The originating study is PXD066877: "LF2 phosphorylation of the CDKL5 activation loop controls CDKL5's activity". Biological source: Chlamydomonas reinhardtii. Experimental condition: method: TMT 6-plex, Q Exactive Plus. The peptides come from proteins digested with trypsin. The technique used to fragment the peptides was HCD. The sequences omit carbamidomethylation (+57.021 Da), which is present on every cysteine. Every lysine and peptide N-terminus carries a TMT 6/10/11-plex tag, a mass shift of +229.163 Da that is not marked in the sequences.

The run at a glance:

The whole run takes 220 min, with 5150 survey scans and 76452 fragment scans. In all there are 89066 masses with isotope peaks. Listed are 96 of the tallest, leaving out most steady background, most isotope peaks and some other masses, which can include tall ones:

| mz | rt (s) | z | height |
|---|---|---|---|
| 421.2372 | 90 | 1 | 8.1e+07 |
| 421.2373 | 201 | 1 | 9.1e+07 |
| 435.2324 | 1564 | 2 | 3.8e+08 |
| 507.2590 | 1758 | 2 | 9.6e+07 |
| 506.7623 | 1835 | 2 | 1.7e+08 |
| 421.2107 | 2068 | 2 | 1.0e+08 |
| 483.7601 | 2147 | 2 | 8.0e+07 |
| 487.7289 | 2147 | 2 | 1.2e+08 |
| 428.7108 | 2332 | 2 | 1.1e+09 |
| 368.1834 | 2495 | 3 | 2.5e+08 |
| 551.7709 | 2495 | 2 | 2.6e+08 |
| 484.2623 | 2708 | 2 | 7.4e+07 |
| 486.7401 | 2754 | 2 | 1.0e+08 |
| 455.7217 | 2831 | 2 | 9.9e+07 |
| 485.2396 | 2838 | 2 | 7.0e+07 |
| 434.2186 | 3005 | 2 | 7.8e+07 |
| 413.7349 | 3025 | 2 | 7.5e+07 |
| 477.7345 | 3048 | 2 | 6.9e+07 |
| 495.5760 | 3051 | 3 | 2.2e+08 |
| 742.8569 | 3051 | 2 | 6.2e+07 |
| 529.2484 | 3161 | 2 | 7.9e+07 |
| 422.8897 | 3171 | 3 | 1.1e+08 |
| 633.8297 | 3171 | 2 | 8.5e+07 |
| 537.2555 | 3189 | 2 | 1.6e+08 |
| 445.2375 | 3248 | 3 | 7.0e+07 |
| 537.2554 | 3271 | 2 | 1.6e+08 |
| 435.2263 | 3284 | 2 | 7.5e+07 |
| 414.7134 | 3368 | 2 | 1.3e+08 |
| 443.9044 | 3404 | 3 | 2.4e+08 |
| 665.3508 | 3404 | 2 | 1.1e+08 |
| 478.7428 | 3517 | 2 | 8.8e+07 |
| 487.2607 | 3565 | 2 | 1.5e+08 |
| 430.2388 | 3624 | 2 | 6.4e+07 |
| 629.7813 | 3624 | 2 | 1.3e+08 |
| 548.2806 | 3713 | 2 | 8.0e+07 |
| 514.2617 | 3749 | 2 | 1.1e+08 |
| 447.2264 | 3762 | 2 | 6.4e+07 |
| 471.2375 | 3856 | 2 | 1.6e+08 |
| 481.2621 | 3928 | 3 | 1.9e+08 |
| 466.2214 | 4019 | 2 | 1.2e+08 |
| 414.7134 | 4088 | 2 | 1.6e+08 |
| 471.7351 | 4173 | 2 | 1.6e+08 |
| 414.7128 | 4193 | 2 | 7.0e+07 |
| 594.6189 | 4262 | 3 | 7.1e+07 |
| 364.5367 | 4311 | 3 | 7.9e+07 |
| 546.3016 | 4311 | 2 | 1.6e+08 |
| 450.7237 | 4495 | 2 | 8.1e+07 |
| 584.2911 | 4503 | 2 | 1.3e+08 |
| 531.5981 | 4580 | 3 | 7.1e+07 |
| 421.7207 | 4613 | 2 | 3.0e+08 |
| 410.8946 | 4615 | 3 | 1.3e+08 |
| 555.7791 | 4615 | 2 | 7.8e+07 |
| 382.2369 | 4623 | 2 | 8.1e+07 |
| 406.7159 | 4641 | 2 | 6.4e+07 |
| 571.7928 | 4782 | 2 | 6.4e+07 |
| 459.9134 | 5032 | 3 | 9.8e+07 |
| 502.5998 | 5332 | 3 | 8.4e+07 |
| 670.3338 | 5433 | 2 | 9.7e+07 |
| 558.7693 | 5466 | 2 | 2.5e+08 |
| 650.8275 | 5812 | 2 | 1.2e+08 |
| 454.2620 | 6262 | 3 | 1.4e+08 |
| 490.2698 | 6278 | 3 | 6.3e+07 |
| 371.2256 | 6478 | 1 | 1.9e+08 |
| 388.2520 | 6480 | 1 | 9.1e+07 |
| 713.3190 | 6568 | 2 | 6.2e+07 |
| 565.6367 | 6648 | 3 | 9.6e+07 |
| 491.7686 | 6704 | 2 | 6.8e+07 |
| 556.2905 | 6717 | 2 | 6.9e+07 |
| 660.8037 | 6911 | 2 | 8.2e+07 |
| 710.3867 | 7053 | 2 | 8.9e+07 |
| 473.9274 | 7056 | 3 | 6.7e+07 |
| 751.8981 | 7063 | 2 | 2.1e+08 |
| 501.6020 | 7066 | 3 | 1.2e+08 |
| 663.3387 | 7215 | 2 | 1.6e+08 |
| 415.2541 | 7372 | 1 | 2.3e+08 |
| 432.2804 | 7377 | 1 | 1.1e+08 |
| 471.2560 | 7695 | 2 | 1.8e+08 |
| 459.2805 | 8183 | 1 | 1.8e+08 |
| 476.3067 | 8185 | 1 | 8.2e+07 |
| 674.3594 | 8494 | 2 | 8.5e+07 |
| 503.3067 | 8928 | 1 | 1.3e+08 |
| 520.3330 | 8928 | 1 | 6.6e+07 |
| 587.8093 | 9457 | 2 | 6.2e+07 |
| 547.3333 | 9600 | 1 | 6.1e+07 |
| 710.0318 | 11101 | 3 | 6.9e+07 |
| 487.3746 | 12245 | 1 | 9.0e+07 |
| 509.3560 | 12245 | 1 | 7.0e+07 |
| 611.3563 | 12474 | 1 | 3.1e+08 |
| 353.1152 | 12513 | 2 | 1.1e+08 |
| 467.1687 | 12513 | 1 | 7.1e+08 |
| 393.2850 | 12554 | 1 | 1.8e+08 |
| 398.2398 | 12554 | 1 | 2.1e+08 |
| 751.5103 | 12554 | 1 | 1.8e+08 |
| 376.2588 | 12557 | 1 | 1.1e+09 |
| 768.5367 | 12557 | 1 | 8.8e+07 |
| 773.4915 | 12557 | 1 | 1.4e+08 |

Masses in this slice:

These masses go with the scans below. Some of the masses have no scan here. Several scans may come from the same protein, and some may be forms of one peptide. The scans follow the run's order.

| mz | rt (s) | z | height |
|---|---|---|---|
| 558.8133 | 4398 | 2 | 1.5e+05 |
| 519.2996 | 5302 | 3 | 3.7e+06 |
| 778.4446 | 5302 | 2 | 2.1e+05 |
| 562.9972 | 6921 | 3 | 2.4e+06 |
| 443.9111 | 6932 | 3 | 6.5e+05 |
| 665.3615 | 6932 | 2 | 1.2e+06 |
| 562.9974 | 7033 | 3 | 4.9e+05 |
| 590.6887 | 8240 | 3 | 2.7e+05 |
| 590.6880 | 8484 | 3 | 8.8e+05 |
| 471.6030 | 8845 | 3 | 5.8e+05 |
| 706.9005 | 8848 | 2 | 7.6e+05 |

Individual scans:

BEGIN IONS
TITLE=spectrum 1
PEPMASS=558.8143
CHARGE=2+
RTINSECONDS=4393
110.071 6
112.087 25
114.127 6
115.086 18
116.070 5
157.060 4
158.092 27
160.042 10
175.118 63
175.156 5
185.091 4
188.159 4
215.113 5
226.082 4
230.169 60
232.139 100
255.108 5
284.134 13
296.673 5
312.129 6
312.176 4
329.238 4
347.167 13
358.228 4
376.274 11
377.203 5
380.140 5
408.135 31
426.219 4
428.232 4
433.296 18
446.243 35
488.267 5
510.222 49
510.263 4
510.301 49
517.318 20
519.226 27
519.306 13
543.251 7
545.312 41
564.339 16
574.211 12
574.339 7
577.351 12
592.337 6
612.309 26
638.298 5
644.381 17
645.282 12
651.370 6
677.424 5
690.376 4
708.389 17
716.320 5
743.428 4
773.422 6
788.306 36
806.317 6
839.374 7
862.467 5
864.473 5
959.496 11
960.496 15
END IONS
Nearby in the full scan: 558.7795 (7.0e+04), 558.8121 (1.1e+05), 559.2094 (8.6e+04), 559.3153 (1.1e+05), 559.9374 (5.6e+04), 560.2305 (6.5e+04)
Peak assignments: 175.12 y1 +R | 329.24 b1 +V | 517.32 b3 +TS | 574.34 b4 +G | 158.09 y1-NH3 | 112.09 imm(R-NH3) | 230.17 whole tag
Best hit: VTSGPAAER [0.98]
Protein: Intraflagellar transport protein 81 (IFT81, Q68RJ5)
Another precursor seems to contribute: ESVVESNM(ox)ENHR, 3+, precursor 559.27. Ions: 312.18 y2 | 426.22 y3 | 446.24 b2 | 545.31 b3 | 644.38 b4 | 773.42 b5

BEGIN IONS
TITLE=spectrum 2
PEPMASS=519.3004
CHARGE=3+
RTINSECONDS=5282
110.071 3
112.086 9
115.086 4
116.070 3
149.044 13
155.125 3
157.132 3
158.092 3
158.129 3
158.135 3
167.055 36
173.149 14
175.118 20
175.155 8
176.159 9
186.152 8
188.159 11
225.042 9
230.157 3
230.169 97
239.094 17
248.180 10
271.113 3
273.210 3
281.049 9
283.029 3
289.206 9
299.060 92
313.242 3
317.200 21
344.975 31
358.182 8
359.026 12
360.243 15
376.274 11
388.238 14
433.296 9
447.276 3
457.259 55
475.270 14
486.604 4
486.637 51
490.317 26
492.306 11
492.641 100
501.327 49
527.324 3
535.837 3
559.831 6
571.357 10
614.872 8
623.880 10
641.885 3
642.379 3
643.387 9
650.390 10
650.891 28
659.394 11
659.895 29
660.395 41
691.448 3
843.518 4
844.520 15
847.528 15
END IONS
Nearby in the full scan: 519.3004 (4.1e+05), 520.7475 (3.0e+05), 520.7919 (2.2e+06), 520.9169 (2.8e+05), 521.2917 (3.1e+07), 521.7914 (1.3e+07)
Peak assignments: 376.27 y1 +K | 433.30 y2 +G | 490.32 y3 +G | 501.33 y6(2+) +PGK | 317.20 b1 +S | 388.24 b2 +A | 535.84 y7-H3PO4(2+) | 571.36 y8-H3PO4(2+) | 457.26 b3-H3PO4 | 289.21 a1 | 360.24 a2 | 486.64 p-H3PO4(3+) | 230.17 whole tag
Best hit: SAS(ph)PGKGGK [0.99]
Protein: Uncharacterized protein (CHLRE_16g679700v5, A0A2K3CV68)

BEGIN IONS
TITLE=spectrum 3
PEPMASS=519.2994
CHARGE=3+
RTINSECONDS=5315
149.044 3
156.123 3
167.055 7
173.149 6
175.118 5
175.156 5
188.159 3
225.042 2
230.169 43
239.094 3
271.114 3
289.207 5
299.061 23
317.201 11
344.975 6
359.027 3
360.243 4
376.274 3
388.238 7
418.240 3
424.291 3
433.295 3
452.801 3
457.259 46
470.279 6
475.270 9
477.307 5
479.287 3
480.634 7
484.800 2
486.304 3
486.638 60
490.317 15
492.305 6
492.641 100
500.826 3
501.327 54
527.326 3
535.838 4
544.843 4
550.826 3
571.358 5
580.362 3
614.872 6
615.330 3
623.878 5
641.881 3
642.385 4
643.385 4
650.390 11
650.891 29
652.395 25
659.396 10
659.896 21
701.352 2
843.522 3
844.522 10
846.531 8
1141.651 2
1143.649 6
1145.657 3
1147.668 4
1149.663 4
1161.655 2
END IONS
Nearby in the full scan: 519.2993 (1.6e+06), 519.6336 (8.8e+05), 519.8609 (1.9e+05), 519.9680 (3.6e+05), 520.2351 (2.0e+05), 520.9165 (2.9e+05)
Same precursor as scan 2. The peaks in common include that scan's b1, b2, y1, y2, y3 and y6(2+).
Peak assignments: 376.27 y1 +K | 433.30 y2 +G | 490.32 y3 +G | 424.29 y4(2+) +K | 452.80 y5(2+) +G | 501.33 y6(2+) +P | 317.20 b1 +S | 388.24 b2 +A | 535.84 y7-H3PO4(2+) | 571.36 y8-H3PO4(2+) | 457.26 b3-H3PO4 | 484.80 b6-H3PO4(2+) | 289.21 a1 | 360.24 a2 | 486.64 p-H3PO4(3+) | 230.17 whole tag
Best hit: SAS(ph)PGKGGK [0.99]
Protein: Uncharacterized protein (CHLRE_16g679700v5, A0A2K3CV68)

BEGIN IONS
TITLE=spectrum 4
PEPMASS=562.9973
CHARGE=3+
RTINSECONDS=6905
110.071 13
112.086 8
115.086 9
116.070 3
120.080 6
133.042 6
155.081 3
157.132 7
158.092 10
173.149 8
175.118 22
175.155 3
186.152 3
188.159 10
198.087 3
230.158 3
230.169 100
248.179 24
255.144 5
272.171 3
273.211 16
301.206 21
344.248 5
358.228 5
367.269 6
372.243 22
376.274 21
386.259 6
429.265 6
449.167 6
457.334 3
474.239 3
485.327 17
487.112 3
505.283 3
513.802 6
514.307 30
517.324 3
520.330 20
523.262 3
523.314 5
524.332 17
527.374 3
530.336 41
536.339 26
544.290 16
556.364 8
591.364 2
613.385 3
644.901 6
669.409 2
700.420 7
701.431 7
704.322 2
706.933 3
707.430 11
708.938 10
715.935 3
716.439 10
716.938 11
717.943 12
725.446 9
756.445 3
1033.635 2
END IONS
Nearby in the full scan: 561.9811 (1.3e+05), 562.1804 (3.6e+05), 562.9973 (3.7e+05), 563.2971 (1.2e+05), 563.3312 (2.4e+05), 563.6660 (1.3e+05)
Peak assignments: 376.27 y1 +K | 367.27 y2(2+) +K | 301.21 b1 +A | 372.24 b2 +A | 485.33 b3 +L | 556.36 b4 +A | 613.39 b5 +G | 700.42 b6 +S | 1033.64 y6-H3PO4 | 517.32 y6-H3PO4(2+) | 644.90 y9-H3PO4(2+) | 273.21 a1 | 344.25 a2 | 457.33 a3 | 530.34 p-H3PO4(3+) | 230.17 whole tag
Best hit: AALAGSS(ph)SKK [0.50] / AALAGSSS(ph)KK [0.40] / AALAGS(ph)SSKK [0.10]
Protein: Uncharacterized protein (CHLRE_16g679700v5, A0A2K3CV68)

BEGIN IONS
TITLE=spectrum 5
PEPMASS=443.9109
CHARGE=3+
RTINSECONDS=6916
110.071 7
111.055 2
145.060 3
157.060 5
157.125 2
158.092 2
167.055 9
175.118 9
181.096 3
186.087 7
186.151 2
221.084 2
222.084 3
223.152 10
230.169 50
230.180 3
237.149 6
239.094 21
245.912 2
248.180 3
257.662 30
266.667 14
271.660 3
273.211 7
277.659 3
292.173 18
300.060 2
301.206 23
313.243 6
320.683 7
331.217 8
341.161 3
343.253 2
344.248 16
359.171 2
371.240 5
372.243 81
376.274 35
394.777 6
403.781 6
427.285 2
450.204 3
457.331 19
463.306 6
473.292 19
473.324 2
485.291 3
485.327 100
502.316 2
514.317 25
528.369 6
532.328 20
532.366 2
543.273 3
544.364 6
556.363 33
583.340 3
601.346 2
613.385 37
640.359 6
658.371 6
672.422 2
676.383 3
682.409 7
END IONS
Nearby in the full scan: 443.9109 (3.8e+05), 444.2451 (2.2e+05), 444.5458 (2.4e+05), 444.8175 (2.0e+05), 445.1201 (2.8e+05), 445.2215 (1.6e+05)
Peak assignments: 376.27 y1 +K | 543.27 y2 +S(ph) | 359.17 y4(2+) +SS | 301.21 b1 +A | 372.24 b2 +A | 485.33 b3 +L | 556.36 b4 +A | 613.39 b5 +G | 223.15 y2-H3PO4(2+) | 532.33 y3-H3PO4 | 266.67 y3-H3PO4(2+) | 676.38 y5-H3PO4 | 682.41 b6-H2O | 273.21 a1 | 344.25 a2 | 457.33 a3 | 528.37 a4 | 145.06 internal GS | 230.17 whole tag
Best hit: AALAGSSS(ph)K [0.80] / AALAGSS(ph)SK [0.20]
Protein: Uncharacterized protein (CHLRE_16g679700v5, A0A2K3CV68)

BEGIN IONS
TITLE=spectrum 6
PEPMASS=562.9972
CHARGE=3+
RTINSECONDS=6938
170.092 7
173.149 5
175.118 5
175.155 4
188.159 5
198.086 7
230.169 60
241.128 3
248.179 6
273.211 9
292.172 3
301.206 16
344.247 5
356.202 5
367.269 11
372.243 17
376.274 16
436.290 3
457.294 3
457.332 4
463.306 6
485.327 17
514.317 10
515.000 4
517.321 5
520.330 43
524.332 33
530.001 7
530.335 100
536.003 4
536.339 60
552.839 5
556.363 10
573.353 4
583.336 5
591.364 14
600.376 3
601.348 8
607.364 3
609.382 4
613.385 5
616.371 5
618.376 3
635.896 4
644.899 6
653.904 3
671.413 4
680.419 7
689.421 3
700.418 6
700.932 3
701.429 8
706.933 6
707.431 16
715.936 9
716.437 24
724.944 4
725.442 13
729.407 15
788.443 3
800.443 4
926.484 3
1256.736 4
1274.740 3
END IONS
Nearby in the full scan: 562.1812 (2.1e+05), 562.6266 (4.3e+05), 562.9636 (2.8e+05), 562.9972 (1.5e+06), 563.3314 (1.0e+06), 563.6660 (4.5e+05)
Peak assignments: 376.27 y1 +K | 367.27 y2(2+) +K | 301.21 b1 +A | 372.24 b2 +A | 485.33 b3 +L | 556.36 b4 +A | 613.39 b5 +G | 700.42 b6 +S | 517.32 y6-H3PO4(2+) | 552.84 y7-H3PO4(2+) | 609.38 y8-H3PO4(2+) | 644.90 y9-H3PO4(2+) | 607.36 b9-H3PO4(2+) | 273.21 a1 | 344.25 a2 | 457.33 a3 | 530.34 p-H3PO4(3+) | 230.17 whole tag
Best hit: AALAGSSS(ph)KK [0.45] / AALAGSS(ph)SKK [0.45]
Protein: Uncharacterized protein (CHLRE_16g679700v5, A0A2K3CV68)

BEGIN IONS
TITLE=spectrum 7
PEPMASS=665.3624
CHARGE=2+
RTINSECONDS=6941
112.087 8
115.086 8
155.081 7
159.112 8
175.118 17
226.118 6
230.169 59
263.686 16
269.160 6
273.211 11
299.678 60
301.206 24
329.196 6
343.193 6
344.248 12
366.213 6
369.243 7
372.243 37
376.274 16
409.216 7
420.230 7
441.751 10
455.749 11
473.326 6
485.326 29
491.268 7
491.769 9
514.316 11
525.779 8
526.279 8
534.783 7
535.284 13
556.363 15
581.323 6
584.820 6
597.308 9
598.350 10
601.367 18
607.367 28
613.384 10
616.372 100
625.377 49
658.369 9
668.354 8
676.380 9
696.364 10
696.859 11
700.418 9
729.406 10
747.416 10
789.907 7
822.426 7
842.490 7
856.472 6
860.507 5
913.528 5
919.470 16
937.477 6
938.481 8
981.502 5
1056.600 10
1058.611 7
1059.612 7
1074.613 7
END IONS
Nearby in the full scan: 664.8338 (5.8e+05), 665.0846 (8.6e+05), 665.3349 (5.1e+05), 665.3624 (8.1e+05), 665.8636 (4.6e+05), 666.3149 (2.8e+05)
Peak assignments: 376.27 y1 +K | 301.21 b1 +A | 372.24 b2 +A | 485.33 b3 +L | 556.36 b4 +A | 613.38 b5 +G | 700.42 b6 +S | 676.38 y5-H3PO4 | 747.42 y6-H3PO4 | 860.51 y7-H3PO4 | 856.47 b8-H3PO4 | 273.21 a1 | 344.25 a2 | 616.37 p-H3PO4(2+) | 230.17 whole tag
Best hit: AALAGSSS(ph)K [0.60] / AALAGSS(ph)SK [0.30]
Protein: Uncharacterized protein (CHLRE_16g679700v5, A0A2K3CV68)

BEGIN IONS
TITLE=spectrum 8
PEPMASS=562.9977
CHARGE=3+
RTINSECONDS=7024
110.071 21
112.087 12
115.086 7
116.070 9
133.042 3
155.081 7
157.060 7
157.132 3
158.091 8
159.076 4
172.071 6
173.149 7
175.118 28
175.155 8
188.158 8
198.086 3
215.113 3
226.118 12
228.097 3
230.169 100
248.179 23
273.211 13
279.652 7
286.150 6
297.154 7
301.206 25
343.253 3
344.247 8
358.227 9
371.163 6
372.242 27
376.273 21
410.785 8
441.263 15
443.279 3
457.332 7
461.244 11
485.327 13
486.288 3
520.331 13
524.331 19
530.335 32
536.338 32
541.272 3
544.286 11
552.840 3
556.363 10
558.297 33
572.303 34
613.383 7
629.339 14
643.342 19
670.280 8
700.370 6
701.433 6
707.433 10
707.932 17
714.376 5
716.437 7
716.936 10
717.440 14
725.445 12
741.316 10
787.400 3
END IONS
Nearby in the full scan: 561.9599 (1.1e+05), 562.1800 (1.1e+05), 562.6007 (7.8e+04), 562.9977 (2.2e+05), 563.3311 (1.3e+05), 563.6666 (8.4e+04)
Peak assignments: 376.27 y1 +K | 410.79 y3(2+) +SK | 301.21 b1 +A | 372.24 b2 +A | 485.33 b3 +L | 556.36 b4 +A | 613.38 b5 +G | 552.84 y7-H3PO4(2+) | 273.21 a1 | 344.25 a2 | 457.33 a3 | 530.34 p-H3PO4(3+) | 230.17 whole tag
Best hit: AALAGSS(ph)SKK [0.65] / AALAGS(ph)SSKK [0.30]
Protein: Uncharacterized protein (CHLRE_16g679700v5, A0A2K3CV68)

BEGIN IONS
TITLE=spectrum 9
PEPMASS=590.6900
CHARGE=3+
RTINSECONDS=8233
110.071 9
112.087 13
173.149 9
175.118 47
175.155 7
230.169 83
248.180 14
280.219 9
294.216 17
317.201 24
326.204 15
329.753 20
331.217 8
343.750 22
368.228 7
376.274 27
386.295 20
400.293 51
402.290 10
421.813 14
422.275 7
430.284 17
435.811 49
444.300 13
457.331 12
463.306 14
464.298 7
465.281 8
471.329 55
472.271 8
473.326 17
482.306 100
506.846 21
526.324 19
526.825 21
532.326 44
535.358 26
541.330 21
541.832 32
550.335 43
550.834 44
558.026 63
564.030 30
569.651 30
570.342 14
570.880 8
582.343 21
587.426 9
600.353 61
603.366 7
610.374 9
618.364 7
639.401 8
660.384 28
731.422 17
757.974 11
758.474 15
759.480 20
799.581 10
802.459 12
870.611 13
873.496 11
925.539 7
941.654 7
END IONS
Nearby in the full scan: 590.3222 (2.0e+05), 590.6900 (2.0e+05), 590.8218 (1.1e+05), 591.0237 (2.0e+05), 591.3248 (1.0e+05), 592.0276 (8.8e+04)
Peak assignments: 376.27 y1 +K | 463.31 y2 +S | 587.43 b1 +K | 294.22 b1(2+) | 343.75 b2(2+) +V | 799.58 b3 +L | 400.29 b3(2+) | 870.61 b4 +A | 435.81 b4(2+) | 941.65 b5 +A | 471.33 b5(2+) | 506.85 b6(2+) +A | 535.36 b7(2+) +G | 570.88 b8(2+) +A | 532.33 y3-H3PO4 | 603.37 y4-H3PO4 | 660.38 y5-H3PO4 | 731.42 y6-H3PO4 | 802.46 y7-H3PO4 | 873.50 y8-H3PO4 | 558.03 p-H3PO4(3+) | 230.17 whole tag
Best hit: KVLAAAGAS(ph)SK [0.90] / KVLAAAGASS(ph)K [0.05]
Protein: Uncharacterized protein (CHLRE_16g679700v5, A0A2K3CV68)

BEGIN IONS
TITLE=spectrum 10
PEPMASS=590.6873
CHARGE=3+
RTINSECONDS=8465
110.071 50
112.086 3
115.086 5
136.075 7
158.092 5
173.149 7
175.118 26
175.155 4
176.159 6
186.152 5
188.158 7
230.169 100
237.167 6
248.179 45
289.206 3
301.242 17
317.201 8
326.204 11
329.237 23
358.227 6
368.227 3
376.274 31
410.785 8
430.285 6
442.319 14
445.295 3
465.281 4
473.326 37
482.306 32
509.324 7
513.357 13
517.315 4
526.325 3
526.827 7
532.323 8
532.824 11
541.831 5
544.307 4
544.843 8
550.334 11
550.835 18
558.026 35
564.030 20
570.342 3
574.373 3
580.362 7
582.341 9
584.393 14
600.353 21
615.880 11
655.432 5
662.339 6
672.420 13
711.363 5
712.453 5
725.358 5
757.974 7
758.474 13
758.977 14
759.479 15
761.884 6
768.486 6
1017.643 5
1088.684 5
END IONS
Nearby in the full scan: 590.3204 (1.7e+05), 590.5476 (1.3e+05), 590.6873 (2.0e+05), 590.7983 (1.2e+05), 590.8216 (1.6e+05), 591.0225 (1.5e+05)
Peak assignments: 376.27 y1 +K | 410.79 y3(2+) +SK | 329.24 b1 +V | 442.32 b2 +L | 513.36 b3 +A | 584.39 b4 +A | 655.43 b5 +A | 712.45 b6 +G | 445.30 y4-H3PO4(2+) | 1017.64 y6-H3PO4 | 509.32 y6-H3PO4(2+) | 1088.68 y7-H3PO4 | 544.84 y7-H3PO4(2+) | 580.36 y8-H3PO4(2+) | 615.88 y9-H3PO4(2+) | 672.42 y10-H3PO4(2+) | 301.24 a1 | 558.03 p-H3PO4(3+) | 230.17 whole tag
Best hit: VLAAAGAS(ph)SKK [0.95]
Protein: Uncharacterized protein (CHLRE_16g679700v5, A0A2K3CV68)

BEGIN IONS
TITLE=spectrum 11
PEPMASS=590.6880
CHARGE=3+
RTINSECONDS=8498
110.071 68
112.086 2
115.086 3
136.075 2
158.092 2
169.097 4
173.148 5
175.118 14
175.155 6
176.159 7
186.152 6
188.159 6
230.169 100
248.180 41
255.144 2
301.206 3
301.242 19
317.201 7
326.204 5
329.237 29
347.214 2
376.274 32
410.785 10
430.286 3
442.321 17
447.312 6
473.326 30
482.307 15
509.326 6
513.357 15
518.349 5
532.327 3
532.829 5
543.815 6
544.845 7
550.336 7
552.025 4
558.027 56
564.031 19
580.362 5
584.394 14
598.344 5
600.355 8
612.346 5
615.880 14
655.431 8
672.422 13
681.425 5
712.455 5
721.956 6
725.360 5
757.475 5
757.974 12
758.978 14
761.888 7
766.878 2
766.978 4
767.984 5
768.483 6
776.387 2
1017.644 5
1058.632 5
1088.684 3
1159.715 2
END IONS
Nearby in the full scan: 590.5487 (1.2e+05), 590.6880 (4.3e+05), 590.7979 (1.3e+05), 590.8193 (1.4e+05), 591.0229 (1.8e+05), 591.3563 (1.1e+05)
Same precursor as scan 10. Recurring here: that scan's b1, b2, b3, b4, b5, b6, y1 and y3(2+).
Peak assignments: 376.27 y1 +K | 410.79 y3(2+) +SK | 329.24 b1 +V | 442.32 b2 +L | 513.36 b3 +A | 584.39 b4 +A | 655.43 b5 +A | 712.46 b6 +G | 1017.64 y6-H3PO4 | 509.33 y6-H3PO4(2+) | 1088.68 y7-H3PO4 | 544.85 y7-H3PO4(2+) | 1159.72 y8-H3PO4 | 580.36 y8-H3PO4(2+) | 615.88 y9-H3PO4(2+) | 672.42 y10-H3PO4(2+) | 301.24 a1 | 558.03 p-H3PO4(3+) | 230.17 whole tag
Best hit: VLAAAGAS(ph)SKK [0.95]
Protein: Uncharacterized protein (CHLRE_16g679700v5, A0A2K3CV68)

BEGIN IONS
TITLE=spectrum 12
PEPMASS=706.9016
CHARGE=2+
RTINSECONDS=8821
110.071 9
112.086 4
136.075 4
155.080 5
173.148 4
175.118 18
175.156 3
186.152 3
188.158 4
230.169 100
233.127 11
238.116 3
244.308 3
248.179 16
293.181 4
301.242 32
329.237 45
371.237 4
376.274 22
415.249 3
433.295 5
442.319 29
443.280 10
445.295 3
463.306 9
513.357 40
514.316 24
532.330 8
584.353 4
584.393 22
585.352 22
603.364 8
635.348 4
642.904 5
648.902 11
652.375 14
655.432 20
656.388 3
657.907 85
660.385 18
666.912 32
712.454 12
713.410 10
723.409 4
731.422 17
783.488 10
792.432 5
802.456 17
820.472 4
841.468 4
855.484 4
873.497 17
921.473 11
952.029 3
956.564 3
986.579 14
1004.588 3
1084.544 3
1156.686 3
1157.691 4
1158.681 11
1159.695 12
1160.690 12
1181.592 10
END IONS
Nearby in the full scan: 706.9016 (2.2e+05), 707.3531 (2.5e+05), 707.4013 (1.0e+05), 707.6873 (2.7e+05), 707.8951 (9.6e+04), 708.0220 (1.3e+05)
Against scan 10, the neutral mass is about 357.25 Da lighter. Shared peaks include that scan's b1, b2, b3, b4, b5, b6 and y1.
Peak assignments: 376.27 y1 +K | 463.31 y2 +S | 1084.54 y9 | 329.24 b1 +V | 442.32 b2 +L | 513.36 b3 +A | 584.39 b4 +A | 655.43 b5 +A | 712.45 b6 +G | 783.49 b7 +A | 445.30 y2-H2O | 532.33 y3-H3PO4 | 603.36 y4-H3PO4 | 660.39 y5-H3PO4 | 731.42 y6-H3PO4 | 802.46 y7-H3PO4 | 873.50 y8-H3PO4 | 986.58 y9-H3PO4 | 301.24 a1 | 657.91 p-H3PO4(2+) | 230.17 whole tag
Best hit: VLAAAGAS(ph)SK [0.90] / VLAAAGASS(ph)K [0.05]
Protein: Uncharacterized protein (CHLRE_16g679700v5, A0A2K3CV68)

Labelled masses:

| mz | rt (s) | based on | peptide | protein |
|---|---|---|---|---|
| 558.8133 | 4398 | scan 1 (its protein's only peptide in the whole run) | VTSGPAAER | IFT81 (rests on one peptide) |
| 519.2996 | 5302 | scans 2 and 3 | SAS(ph)PGKGGK | Uncharacterized protein (A0A2K3CV68) |
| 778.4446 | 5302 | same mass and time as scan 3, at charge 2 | SAS(ph)PGKGGK | Uncharacterized protein (A0A2K3CV68) |
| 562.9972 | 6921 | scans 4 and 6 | AALAGSS(ph)SKK (site uncertain) | Uncharacterized protein (A0A2K3CV68) |
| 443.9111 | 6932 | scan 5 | AALAGSSS(ph)K (site uncertain) | Uncharacterized protein (A0A2K3CV68) |
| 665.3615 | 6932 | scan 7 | AALAGSSS(ph)K (site uncertain) | Uncharacterized protein (A0A2K3CV68) |
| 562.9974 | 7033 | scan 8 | AALAGSS(ph)SKK (site uncertain) | Uncharacterized protein (A0A2K3CV68) |
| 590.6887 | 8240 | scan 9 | KVLAAAGAS(ph)SK (site uncertain) | Uncharacterized protein (A0A2K3CV68) |
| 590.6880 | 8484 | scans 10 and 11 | VLAAAGAS(ph)SKK | Uncharacterized protein (A0A2K3CV68) |
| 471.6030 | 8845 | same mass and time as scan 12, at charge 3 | VLAAAGAS(ph)SK (site uncertain) | Uncharacterized protein (A0A2K3CV68) |
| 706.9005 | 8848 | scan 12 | VLAAAGAS(ph)SK (site uncertain) | Uncharacterized protein (A0A2K3CV68) |

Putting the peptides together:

- Scans 2, 3, 4, 5, 6, 7, 8, 9, 10, 11 and 12: 6 peptides of Uncharacterized protein (CHLRE_16g679700v5, A0A2K3CV68). These scans cover residues 68-97 of its 695 residues.